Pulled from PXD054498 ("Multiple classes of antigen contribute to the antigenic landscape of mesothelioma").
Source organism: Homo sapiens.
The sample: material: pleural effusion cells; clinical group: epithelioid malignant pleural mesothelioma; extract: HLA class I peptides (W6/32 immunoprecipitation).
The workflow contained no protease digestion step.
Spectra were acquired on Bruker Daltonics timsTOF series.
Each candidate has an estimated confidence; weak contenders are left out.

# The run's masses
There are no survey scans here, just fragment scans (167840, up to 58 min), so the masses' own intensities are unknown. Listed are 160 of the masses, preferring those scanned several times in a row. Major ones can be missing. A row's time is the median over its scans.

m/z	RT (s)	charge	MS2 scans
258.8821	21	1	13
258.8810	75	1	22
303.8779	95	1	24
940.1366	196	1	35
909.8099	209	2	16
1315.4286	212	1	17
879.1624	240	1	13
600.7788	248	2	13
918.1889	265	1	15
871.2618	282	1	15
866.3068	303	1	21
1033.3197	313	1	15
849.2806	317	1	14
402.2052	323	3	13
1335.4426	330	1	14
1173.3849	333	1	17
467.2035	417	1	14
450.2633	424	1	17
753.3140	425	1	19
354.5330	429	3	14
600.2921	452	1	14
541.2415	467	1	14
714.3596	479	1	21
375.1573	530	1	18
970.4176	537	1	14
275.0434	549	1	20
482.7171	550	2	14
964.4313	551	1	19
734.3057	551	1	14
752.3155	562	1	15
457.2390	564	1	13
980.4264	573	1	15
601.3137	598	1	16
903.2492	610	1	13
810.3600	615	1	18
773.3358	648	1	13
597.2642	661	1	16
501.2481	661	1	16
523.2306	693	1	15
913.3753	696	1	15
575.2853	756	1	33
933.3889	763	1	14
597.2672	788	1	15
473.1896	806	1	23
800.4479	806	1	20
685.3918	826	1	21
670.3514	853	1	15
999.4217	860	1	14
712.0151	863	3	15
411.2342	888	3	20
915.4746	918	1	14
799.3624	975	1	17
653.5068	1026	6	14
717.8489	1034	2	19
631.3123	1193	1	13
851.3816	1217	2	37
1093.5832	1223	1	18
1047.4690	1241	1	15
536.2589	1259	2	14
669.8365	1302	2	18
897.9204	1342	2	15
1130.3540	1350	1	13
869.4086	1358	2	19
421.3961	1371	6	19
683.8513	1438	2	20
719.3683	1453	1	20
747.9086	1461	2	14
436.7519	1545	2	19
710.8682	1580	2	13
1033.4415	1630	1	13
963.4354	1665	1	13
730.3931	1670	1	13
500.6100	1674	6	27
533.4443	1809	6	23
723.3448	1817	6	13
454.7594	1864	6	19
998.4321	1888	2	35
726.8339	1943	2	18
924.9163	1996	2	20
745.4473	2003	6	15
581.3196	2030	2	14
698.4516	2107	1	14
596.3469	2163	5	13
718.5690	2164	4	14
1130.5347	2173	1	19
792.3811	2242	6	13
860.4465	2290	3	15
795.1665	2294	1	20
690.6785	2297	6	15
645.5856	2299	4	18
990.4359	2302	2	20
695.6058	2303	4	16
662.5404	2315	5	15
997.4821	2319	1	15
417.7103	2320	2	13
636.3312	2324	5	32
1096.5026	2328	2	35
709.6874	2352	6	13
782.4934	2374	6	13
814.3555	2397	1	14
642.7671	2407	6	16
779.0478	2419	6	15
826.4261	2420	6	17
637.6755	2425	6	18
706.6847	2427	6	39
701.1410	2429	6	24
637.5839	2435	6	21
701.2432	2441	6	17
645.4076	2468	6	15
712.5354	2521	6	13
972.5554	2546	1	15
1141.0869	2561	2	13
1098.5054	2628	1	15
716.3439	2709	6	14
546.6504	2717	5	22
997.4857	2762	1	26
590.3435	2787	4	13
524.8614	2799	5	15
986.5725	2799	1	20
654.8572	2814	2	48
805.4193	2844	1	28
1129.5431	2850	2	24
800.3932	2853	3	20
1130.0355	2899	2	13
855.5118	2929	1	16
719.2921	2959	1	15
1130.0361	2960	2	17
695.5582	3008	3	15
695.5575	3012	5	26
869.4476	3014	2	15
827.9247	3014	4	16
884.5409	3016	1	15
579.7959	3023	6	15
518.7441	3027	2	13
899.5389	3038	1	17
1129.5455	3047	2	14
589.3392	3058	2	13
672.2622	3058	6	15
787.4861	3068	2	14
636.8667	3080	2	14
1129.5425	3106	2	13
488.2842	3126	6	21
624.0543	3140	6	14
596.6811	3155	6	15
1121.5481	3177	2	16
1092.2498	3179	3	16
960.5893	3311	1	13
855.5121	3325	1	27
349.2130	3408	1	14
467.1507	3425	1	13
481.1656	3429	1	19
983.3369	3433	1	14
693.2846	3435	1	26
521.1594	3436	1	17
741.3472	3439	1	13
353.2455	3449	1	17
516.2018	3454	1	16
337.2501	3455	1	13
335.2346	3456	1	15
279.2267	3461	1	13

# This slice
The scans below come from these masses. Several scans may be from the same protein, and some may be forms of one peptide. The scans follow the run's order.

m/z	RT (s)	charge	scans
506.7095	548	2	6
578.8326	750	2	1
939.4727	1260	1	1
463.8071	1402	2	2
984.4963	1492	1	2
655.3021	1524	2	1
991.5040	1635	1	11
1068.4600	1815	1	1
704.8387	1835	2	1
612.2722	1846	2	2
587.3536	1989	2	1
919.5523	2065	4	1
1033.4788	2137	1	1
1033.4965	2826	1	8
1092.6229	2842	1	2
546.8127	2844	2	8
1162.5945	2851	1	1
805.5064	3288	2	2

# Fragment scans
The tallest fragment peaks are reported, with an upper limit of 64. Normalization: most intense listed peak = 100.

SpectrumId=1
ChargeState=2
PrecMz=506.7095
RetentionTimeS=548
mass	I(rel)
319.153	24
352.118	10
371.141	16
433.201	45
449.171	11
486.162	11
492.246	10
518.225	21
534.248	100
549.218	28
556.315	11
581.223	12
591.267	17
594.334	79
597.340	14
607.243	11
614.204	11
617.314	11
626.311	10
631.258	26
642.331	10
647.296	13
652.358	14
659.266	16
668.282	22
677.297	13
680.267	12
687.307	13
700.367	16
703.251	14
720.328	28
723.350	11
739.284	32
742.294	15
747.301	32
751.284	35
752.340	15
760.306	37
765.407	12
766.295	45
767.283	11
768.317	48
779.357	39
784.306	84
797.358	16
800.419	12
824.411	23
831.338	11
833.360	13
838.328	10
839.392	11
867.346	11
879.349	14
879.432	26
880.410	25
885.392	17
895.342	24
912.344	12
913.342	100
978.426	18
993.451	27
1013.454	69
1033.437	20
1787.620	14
Peak annotations:
784.306,y7
913.342,y8
659.266,b6
760.306,b7
831.338,b8
766.295,y7-H2O
895.342,y8-H2O
742.294,b7-H2O
631.258,a6
Peptide call: VEEGDETAY (high)

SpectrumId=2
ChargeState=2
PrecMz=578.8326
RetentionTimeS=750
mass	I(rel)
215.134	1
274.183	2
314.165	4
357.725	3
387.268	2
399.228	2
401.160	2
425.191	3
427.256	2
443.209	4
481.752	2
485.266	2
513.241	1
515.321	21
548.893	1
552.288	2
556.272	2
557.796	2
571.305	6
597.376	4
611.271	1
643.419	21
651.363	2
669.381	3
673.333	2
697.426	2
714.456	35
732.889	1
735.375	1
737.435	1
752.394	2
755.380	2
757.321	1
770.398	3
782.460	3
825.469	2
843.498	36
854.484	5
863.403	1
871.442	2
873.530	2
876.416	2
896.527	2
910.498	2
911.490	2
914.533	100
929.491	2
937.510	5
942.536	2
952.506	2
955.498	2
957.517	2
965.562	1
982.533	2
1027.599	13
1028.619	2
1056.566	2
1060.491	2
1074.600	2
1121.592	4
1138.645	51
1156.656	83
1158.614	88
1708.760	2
Peak annotations:
274.183,y2
387.268,y3
515.321,y4
643.419,y5
714.456,y6
357.725,y6^2
843.498,y7
914.533,y8
1027.599,y9
314.165,b3
443.209,b4
770.398,b7
982.533,b9
697.426,y6-NH3
896.527,y8-H2O
425.191,b4-H2O
752.394,b7-H2O
215.134,a2
1156.656,parent
1028.619,y9 isotope
Peptide call: EIAEAKQIVR (very high)

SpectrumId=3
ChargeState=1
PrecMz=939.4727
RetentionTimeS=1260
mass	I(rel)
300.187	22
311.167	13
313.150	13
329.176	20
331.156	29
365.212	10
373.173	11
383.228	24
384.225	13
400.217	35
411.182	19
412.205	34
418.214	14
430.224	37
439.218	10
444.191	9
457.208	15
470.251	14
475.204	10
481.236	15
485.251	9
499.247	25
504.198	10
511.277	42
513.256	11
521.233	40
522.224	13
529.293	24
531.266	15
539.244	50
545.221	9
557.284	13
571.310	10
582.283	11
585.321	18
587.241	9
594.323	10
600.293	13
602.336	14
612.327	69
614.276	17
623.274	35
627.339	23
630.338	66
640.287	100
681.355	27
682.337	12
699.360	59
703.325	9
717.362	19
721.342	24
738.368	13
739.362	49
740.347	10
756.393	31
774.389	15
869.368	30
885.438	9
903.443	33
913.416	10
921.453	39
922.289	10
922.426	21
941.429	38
Peak annotations:
411.182,y4
539.244,y5
640.287,y6
739.362,y7
300.187,b3
529.293,b5
630.338,b6
717.362,b7
774.389,b8
521.233,y5-H2O
721.342,y7-H2O
383.228,b4-H2O
511.277,b5-H2O
612.327,b6-H2O
699.360,b7-H2O
756.393,b8-H2O
602.336,a6
921.453,parent-H2O
922.426,parent-NH3
311.167,internal VTQ-H2O
313.150,internal TQT-H2O
329.176,internal VTQ
331.156,internal TQT
430.224,internal VTQT
384.225,b4-H2O isotope
Peptide call: TVVTQTSGF (very high)

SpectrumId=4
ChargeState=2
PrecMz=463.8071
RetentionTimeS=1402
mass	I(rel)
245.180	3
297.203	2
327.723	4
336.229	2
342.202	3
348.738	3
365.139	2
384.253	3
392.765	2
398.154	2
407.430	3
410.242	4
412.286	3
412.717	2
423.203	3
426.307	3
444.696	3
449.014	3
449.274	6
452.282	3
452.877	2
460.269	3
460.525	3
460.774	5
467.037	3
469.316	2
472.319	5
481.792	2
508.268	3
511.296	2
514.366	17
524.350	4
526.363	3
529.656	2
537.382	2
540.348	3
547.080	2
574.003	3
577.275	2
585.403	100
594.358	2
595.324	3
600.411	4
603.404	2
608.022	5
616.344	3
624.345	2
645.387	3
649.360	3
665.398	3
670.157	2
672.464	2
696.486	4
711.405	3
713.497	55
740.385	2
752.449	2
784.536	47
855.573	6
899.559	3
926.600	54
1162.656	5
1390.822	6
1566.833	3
Peak annotations:
245.180,y2
514.366,y4
585.403,y5
713.497,y6
784.536,y7
392.765,y7^2
855.573,y8
342.202,b4
384.253,y3-NH3
696.486,y6-NH3
348.738,y6-NH3^2
665.398,b7-NH3
926.600,parent
469.316,internal KALR
Peptide call: AAAKALRIL (very high)

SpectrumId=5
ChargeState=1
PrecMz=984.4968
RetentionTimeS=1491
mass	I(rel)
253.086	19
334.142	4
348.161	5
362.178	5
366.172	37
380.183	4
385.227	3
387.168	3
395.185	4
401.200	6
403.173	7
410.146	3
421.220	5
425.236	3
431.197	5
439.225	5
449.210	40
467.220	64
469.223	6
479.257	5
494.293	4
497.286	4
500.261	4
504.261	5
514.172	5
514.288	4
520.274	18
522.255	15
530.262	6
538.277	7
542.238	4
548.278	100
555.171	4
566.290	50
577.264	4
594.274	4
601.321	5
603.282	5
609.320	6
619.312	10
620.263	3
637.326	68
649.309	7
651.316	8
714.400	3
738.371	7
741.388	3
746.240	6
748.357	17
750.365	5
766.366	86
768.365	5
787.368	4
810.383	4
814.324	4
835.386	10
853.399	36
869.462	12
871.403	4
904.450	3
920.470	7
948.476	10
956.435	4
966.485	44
Peak annotations:
619.312,y6
869.462,y8
253.086,b2
366.172,b3
467.220,b4
566.290,b5
637.326,b6
766.366,b7
853.399,b8
401.200,y4-H2O
500.261,y5-H2O
601.321,y6-H2O
714.400,y7-H2O
449.210,b4-H2O
548.278,b5-H2O
748.357,b7-H2O
835.386,b8-H2O
439.225,a4
609.320,a6
738.371,a7
966.485,parent-H2O
Peptide call: DHLTVAESL (very high)

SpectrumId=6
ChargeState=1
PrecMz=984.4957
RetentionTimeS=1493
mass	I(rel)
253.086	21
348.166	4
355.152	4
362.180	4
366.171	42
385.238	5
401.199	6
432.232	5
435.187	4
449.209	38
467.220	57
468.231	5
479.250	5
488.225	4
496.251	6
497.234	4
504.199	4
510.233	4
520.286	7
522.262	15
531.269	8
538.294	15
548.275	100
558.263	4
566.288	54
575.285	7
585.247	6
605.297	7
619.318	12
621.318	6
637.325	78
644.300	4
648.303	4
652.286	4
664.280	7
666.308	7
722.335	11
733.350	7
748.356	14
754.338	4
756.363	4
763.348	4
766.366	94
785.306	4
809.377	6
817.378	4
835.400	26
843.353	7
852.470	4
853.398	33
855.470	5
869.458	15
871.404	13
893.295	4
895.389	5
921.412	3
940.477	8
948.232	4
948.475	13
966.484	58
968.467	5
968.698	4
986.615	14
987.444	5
Same precursor as scan 5 and at about the same time. Recurring here: that scan's b3, b4, b5, b6, b7, b8, y6 and y8.
Peak annotations:
348.166,y3
619.318,y6
869.458,y8
253.086,b2
366.171,b3
467.220,b4
566.288,b5
637.325,b6
766.366,b7
853.398,b8
401.199,y4-H2O
449.209,b4-H2O
548.275,b5-H2O
748.356,b7-H2O
835.400,b8-H2O
538.294,a5
966.484,parent-H2O
385.238,internal LTVA
468.231,b4 isotope
Peptide call: DHLTVAESL (very high)

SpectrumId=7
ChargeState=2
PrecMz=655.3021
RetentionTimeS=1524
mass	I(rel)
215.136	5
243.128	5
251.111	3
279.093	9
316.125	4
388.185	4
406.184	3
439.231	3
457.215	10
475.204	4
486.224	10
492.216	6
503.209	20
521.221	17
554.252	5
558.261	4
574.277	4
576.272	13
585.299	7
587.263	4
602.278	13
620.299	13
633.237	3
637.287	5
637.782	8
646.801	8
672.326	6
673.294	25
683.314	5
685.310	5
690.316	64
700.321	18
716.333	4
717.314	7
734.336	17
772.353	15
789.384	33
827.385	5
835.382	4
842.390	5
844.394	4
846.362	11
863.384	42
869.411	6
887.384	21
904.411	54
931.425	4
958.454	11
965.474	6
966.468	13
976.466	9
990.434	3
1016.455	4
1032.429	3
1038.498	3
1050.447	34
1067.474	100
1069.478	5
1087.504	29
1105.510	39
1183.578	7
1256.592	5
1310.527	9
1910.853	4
Peak annotations:
576.272,y4
690.316,y5
789.384,y6
904.411,y7
1067.474,y8
521.221,b4
734.336,b6
976.466,b8
1105.510,b9
316.125,y2-H2O
558.261,y4-H2O
673.294,y5-NH3
772.353,y6-NH3
887.384,y7-NH3
1050.447,y8-NH3
388.185,b3-H2O
503.209,b4-H2O
602.278,b5-H2O
958.454,b8-H2O
1087.504,b9-H2O
215.136,a2
279.093,internal YD
486.224,internal NKNE
Peptide call: EIYDVNKNEW (very high)

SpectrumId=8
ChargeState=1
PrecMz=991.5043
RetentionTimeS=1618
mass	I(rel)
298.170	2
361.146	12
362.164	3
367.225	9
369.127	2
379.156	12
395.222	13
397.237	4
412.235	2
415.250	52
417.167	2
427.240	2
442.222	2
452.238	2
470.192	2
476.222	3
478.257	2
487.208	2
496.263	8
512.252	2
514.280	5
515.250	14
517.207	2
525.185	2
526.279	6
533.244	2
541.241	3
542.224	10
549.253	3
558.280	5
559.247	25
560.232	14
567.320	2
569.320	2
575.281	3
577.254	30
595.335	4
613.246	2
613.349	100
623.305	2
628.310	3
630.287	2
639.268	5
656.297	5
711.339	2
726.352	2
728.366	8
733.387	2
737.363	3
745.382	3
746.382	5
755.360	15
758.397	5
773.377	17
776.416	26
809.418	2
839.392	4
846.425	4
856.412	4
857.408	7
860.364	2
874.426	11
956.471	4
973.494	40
Peak annotations:
415.250,y4
613.349,y6
776.416,y7
379.156,b3
476.222,b4
577.254,b5
773.377,b7
874.426,b8
397.237,y4-H2O
595.335,y6-H2O
758.397,y7-H2O
559.247,b5-H2O
560.232,b5-NH3
656.297,b6-H2O
755.360,b7-H2O
856.412,b8-H2O
857.408,b8-NH3
745.382,a7
846.425,a8
973.494,parent-H2O
298.170,internal TPV
362.164,internal YPT
395.222,internal PTPV
Peptide call: QSYPTPVTV (very high)

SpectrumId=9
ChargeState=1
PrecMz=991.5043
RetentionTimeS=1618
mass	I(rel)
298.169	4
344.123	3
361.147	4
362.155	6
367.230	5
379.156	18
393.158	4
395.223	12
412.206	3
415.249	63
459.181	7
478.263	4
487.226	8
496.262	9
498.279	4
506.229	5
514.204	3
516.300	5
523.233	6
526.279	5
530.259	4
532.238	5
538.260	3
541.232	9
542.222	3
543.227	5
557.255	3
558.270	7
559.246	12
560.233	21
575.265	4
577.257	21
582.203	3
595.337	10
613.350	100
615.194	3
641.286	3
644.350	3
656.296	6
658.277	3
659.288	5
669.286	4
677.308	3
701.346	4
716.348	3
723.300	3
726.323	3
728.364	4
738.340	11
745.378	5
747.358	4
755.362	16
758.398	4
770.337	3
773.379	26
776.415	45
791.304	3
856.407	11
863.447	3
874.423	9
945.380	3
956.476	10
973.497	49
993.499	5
The same precursor as scan 8 and at about the same time. The peaks in common include scan 8's b3, b5, b7, b8, y4, y6 and y7.
Peak annotations:
415.249,y4
516.300,y5
613.350,y6
776.415,y7
863.447,y8
379.156,b3
577.257,b5
773.379,b7
874.423,b8
498.279,y5-H2O
595.337,y6-H2O
758.398,y7-H2O
459.181,b4-NH3
559.246,b5-H2O
560.233,b5-NH3
656.296,b6-H2O
755.362,b7-H2O
856.407,b8-H2O
745.378,a7
973.497,parent-H2O
298.169,internal TPV
395.223,internal PTPV
Peptide call: QSYPTPVTV (very high)

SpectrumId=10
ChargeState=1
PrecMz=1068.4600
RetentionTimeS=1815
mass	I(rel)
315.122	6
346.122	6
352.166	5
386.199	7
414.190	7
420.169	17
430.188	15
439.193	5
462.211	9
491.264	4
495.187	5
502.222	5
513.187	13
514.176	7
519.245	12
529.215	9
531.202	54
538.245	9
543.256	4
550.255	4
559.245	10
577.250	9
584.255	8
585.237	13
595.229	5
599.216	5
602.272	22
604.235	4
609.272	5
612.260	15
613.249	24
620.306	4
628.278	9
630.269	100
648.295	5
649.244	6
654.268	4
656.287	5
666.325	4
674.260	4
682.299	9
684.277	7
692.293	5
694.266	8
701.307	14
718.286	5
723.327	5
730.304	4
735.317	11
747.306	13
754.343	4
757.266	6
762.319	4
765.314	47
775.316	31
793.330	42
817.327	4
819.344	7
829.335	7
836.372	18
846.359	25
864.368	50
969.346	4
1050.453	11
Peak annotations:
439.193,y3
666.325,y5
346.122,b3
531.202,b5
630.269,b6
793.330,b7
864.368,b8
513.187,b5-H2O
514.176,b5-NH3
612.260,b6-H2O
613.249,b6-NH3
775.316,b7-H2O
846.359,b8-H2O
602.272,a6
836.372,a8
1050.453,parent-H2O
315.122,internal EGQ
414.190,internal EGQV
Peptide call: TDEGQVYAW (very high)

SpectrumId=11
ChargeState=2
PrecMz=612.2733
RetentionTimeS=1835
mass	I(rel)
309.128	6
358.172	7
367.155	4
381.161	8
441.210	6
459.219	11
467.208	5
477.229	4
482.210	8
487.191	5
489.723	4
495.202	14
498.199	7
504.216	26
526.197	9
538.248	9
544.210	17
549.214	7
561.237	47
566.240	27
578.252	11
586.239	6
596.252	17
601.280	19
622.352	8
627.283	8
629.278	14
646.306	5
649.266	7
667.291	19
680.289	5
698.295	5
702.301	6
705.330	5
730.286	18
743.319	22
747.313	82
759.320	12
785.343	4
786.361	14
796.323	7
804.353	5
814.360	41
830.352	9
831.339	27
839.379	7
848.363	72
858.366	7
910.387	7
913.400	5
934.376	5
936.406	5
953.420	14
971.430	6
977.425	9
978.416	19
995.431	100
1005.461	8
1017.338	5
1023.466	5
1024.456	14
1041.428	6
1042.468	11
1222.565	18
Peak annotations:
367.155,y3
504.216,y4
561.237,y5
747.313,y6
848.363,y7
995.431,y8
477.229,b4
971.430,b8
1042.468,b9
487.191,y4-NH3
544.210,y5-NH3
730.286,y6-NH3
830.352,y7-H2O
831.339,y7-NH3
977.425,y8-H2O
978.416,y8-NH3
358.172,b3-H2O
459.219,b4-H2O
839.379,b7-H2O
953.420,b8-H2O
1024.456,b9-H2O
309.128,internal GHN
381.161,internal WGH
482.210,internal TWGH
495.202,internal WGHN
Peptide call: EVFTWGHNAY (very high)

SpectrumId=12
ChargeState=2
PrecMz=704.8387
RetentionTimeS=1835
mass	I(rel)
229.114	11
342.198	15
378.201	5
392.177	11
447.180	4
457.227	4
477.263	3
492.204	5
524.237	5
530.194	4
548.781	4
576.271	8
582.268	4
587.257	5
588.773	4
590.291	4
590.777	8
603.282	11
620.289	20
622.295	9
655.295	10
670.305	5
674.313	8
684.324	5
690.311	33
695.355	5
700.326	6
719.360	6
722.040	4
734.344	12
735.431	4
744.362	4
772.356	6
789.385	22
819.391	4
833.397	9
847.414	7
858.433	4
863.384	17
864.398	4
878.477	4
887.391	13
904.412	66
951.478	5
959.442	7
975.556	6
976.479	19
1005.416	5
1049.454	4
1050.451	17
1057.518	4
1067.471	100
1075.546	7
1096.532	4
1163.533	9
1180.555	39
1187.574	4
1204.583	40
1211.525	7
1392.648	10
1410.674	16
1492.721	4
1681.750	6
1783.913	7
Relative to scan 7, this peptide measures about 99.07 Da heavier. Recurring here: scan 7's y4, y5, y6, y7 and y8. Moved by the same mass: scan 7's b4 to 620.289 (b5 here), b6 to 833.397 (b7 here), b8 to 1075.546 (b9 here), b9 to 1204.583 (b10 here).
Peak annotations:
576.271,y4
690.311,y5
789.385,y6
904.412,y7
1067.471,y8
1180.555,y9
590.777,y9^2
655.295,y10^2
229.114,b2
342.198,b3
620.289,b5
719.360,b6
833.397,b7
1075.546,b9
1204.583,b10
772.356,y6-NH3
887.391,y7-NH3
1049.454,y8-H2O
1050.451,y8-NH3
1163.533,y9-NH3
582.268,y9-NH3^2
1057.518,b9-H2O
1187.574,b10-NH3
392.177,internal IYD
492.204,internal YDVN
Peptide call: VEIYDVNKNEW (very high)

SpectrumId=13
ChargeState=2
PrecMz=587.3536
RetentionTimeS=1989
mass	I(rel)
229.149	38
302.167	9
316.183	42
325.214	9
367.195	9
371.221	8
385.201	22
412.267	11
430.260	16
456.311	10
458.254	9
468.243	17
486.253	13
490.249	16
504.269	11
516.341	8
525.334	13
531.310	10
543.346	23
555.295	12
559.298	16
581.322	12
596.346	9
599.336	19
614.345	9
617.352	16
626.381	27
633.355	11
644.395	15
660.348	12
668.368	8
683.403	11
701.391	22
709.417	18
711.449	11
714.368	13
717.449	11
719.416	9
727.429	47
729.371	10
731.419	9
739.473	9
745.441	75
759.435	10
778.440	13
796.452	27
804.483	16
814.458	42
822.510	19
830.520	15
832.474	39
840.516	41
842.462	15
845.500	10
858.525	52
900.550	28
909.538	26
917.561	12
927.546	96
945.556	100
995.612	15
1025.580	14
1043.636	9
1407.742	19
Peak annotations:
229.149,y2
316.183,y3
456.311,b4
543.346,b5
644.395,b6
745.441,b7
858.525,b8
945.556,b9
525.334,b5-H2O
626.381,b6-H2O
727.429,b7-H2O
840.516,b8-H2O
927.546,b9-H2O
1025.580,b10-NH3
717.449,a7
830.520,a8
917.561,a9
302.167,internal TIS
430.260,internal KTIS
Peptide call: IKTISTTISPL (very high)

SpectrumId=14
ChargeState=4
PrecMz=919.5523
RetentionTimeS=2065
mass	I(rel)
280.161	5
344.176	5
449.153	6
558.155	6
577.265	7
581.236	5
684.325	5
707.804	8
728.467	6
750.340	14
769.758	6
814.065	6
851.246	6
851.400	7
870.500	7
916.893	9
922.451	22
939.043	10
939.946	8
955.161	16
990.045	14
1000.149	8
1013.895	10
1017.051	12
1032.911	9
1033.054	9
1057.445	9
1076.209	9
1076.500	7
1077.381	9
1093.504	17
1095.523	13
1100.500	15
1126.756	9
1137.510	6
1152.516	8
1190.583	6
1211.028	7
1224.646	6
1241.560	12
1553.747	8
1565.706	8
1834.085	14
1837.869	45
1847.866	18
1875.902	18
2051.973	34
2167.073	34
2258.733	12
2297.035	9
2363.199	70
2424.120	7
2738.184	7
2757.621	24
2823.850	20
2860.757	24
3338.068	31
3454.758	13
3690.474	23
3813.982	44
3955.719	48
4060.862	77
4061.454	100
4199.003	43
Peak annotations: -
Peptide call: no confident match

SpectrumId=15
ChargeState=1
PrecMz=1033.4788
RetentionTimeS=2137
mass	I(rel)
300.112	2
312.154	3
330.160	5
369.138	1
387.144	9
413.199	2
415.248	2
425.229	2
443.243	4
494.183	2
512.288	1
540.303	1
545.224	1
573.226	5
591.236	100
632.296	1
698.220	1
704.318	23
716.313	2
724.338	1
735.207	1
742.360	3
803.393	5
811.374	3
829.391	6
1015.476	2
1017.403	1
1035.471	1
Peak annotations:
494.183,y4
591.236,y5
704.318,y6
803.393,y7
330.160,b3
443.243,b4
540.303,b5
742.360,b7
829.391,b8
573.226,y5-H2O
425.229,b4-H2O
724.338,b7-H2O
811.374,b8-H2O
415.248,a4
1015.476,parent-H2O
300.112,internal PSD
387.144,internal PSDS
413.199,internal LPSD
Peptide call: ETVLPSDSW (very high)

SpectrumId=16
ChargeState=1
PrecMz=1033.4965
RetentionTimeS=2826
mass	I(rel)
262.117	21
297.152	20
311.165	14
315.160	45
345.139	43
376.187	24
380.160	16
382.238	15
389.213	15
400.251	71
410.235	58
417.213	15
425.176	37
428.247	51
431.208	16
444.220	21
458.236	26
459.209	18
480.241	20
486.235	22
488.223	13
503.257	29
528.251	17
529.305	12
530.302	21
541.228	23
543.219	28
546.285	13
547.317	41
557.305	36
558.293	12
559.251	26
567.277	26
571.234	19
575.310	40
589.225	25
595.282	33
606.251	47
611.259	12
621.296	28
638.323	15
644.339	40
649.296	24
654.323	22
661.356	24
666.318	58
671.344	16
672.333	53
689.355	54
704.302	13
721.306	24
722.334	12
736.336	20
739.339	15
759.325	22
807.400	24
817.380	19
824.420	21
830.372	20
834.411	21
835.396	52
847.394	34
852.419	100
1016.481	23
Peak annotations:
345.139,y2
606.251,y4
847.394,y7
315.160,b4
428.247,b5
575.310,b6
689.355,b7
852.419,b8
589.225,y4-NH3
759.325,y6-NH3
830.372,y7-NH3
297.152,b4-H2O
410.235,b5-H2O
557.305,b6-H2O
671.344,b7-H2O
672.333,b7-NH3
834.411,b8-H2O
835.396,b8-NH3
400.251,a5
547.317,a6
661.356,a7
824.420,a8
1016.481,parent-NH3
262.117,internal FN
389.213,internal AGIF
425.176,internal FNY
Peptide call: SVAGIFNYY (very high)

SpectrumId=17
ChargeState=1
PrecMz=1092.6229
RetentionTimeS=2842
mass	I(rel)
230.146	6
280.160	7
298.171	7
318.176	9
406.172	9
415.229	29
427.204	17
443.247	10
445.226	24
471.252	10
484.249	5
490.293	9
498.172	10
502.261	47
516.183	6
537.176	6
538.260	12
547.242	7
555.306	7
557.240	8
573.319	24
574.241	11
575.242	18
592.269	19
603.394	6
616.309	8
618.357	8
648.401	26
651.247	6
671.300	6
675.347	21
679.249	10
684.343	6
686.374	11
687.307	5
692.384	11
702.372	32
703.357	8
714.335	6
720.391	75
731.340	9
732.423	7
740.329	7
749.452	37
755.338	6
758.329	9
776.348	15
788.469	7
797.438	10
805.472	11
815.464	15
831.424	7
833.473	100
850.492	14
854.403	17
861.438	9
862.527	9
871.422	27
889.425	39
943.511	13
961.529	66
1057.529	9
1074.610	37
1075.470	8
Peak annotations:
648.401,y5
749.452,y6
862.527,y7
445.226,b4
573.319,b5
720.391,b6
833.473,b7
961.529,b8
732.423,y6-NH3
555.306,b5-H2O
702.372,b6-H2O
703.357,b6-NH3
815.464,b7-H2O
943.511,b8-H2O
692.384,a6
805.472,a7
1074.610,parent-H2O
230.146,internal TK
490.293,internal ITKF
Peptide call: ETITKFLQL (very high)
Further peaks fit a co-eluting peptide: SVFSGNPSIW, charge 1, m/z 1093.53; its peaks: y2 318.176, y4 502.261, b6 592.269, y5 616.309, b8 776.348, b9 889.425

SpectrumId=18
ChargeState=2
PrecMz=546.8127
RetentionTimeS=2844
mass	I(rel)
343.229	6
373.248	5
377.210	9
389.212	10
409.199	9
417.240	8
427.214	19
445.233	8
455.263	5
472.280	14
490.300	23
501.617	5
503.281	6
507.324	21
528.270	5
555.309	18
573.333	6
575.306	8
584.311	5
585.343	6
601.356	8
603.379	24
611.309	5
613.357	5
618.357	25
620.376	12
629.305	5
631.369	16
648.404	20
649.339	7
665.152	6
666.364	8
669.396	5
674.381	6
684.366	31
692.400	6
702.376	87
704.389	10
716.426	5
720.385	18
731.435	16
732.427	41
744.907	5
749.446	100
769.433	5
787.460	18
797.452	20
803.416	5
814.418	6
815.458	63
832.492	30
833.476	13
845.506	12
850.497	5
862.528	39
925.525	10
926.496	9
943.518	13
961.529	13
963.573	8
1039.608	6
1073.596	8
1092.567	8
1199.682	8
Same neutral mass as scan 17, at another charge and at about the same time. The peaks in common include that scan's b4, b5, b6, b7, b8, y5, y6 and y7.
Peak annotations:
373.248,y3
648.404,y5
749.446,y6
862.528,y7
963.573,y8
445.233,b4
573.333,b5
720.385,b6
833.476,b7
417.240,b7^2
961.529,b8
503.281,y4-NH3
631.369,y5-NH3
731.435,y6-H2O
732.427,y6-NH3
845.506,y7-NH3
427.214,b4-H2O
555.309,b5-H2O
702.376,b6-H2O
815.458,b7-H2O
943.518,b8-H2O
472.280,b8-H2O^2
692.400,a6
343.229,internal ITK
377.210,internal TKF
389.212,internal FLQ
490.300,internal ITKF
Peptide call: ETITKFLQL (very high)

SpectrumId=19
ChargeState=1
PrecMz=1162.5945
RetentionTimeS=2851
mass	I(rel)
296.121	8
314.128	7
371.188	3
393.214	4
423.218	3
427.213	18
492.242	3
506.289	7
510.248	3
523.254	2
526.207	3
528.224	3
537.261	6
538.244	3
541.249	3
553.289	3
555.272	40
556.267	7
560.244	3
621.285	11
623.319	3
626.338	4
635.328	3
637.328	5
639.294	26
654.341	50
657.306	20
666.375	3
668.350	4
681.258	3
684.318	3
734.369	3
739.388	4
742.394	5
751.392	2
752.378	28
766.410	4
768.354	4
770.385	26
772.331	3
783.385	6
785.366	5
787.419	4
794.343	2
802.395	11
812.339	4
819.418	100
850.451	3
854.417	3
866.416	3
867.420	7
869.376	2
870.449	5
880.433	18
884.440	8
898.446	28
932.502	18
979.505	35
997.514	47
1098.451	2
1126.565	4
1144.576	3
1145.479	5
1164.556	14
Peak annotations:
393.214,y3
506.289,y4
635.328,y5
819.418,y7
932.502,y8
657.306,b6
770.385,b7
898.446,b8
997.514,b9
802.395,y7-NH3
510.248,b5-H2O
639.294,b6-H2O
752.378,b7-H2O
880.433,b8-H2O
979.505,b9-H2O
742.394,a7
870.449,a8
1144.576,parent-H2O
296.121,internal PSE-H2O
314.128,internal PSE
371.188,internal EIQ
427.213,internal IPSE
555.272,internal PSEIQ
654.341,internal PSEIQV
556.267,internal PSEIQ isotope
Peptide call: ETIPSEIQVF (very high)

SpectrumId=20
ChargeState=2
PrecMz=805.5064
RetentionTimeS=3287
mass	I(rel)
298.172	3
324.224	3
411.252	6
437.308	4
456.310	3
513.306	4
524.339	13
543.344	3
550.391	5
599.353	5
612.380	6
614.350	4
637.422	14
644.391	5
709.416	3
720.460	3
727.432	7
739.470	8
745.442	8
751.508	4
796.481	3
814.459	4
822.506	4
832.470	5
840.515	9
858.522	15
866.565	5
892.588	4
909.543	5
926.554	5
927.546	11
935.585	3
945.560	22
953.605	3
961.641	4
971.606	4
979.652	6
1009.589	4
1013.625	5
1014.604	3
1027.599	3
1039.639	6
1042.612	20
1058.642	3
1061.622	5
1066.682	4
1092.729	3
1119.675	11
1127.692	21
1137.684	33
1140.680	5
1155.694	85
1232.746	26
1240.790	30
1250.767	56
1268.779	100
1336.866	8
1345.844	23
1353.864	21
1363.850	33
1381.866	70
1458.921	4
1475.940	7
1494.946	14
Against scan 13, this peptide measures about 436.31 Da heavier. Recurring here: scan 13's b4, b5, b6, b7, b8 and b9.
Peak annotations:
456.310,b4
543.344,b5
644.391,b6
745.442,b7
858.522,b8
945.560,b9
1042.612,b10
1155.694,b11
1268.779,b12
1381.866,b13
1494.946,b14
324.224,y3-H2O
437.308,y4-H2O
727.432,b7-H2O
840.515,b8-H2O
927.546,b9-H2O
1137.684,b11-H2O
1250.767,b12-H2O
1363.850,b13-H2O
739.470,b14-NH3^2
1014.604,a10
1127.692,a11
1240.790,a12
1353.864,a13
298.172,internal ISP
411.252,internal ISPL
550.391,internal PLLLI
Peptide call: IKTISTTISPLLLIP (very high)

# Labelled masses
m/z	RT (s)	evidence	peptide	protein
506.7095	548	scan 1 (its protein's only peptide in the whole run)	VEEGDETAY	ALG13 (rests on one peptide)
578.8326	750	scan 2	EIAEAKQIVR	THOC2
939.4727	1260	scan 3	TVVTQTSGF	RCBTB2
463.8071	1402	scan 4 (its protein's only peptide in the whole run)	AAAKALRIL	STAU1 (rests on one peptide)
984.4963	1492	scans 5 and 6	DHLTVAESL	RCBTB2
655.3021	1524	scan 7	EIYDVNKNEW	KBTBD2
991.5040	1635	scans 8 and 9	QSYPTPVTV	RCBTB2
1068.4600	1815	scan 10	TDEGQVYAW	RCBTB2
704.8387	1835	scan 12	VEIYDVNKNEW	KBTBD2
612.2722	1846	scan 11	EVFTWGHNAY	RCBTB2
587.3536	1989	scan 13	IKTISTTISPL	ALOX5AP
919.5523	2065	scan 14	unknown	-
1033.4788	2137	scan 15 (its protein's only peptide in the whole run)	ETVLPSDSW	TIMD4 (rests on one peptide)
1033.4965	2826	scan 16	SVAGIFNYY	ALOX5AP
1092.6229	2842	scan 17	ETITKFLQL	THOC2
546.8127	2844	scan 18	ETITKFLQL	THOC2
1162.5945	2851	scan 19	ETIPSEIQVF	OASL
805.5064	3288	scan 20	IKTISTTISPLLLIP	ALOX5AP

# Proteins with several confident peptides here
- Scans 2, 17 and 18: 2 peptides of THO complex subunit 2 (THOC2, Q8NI27). These scans cover residues 302-311 and 972-980 of its 1593 residues.
- Scans 3, 5, 6, 8, 9, 10 and 11: 5 peptides of RCC1 and BTB domain-containing protein 2 (RCBTB2, O95199). These scans cover residues 119-128, 273-281, 297-305, 376-384 and 520-528 of its 551 residues.
- Scans 7 and 12: 2 peptides of Kelch repeat and BTB domain-containing protein 2 (KBTBD2, Q8IY47). These scans cover residues 499-509 of its 623 residues.
- Scans 13, 16 and 20: 3 peptides of Arachidonate 5-lipoxygenase-activating protein (ALOX5AP, P20292). These scans cover residues 126-134 and 147-161 of its 161 residues.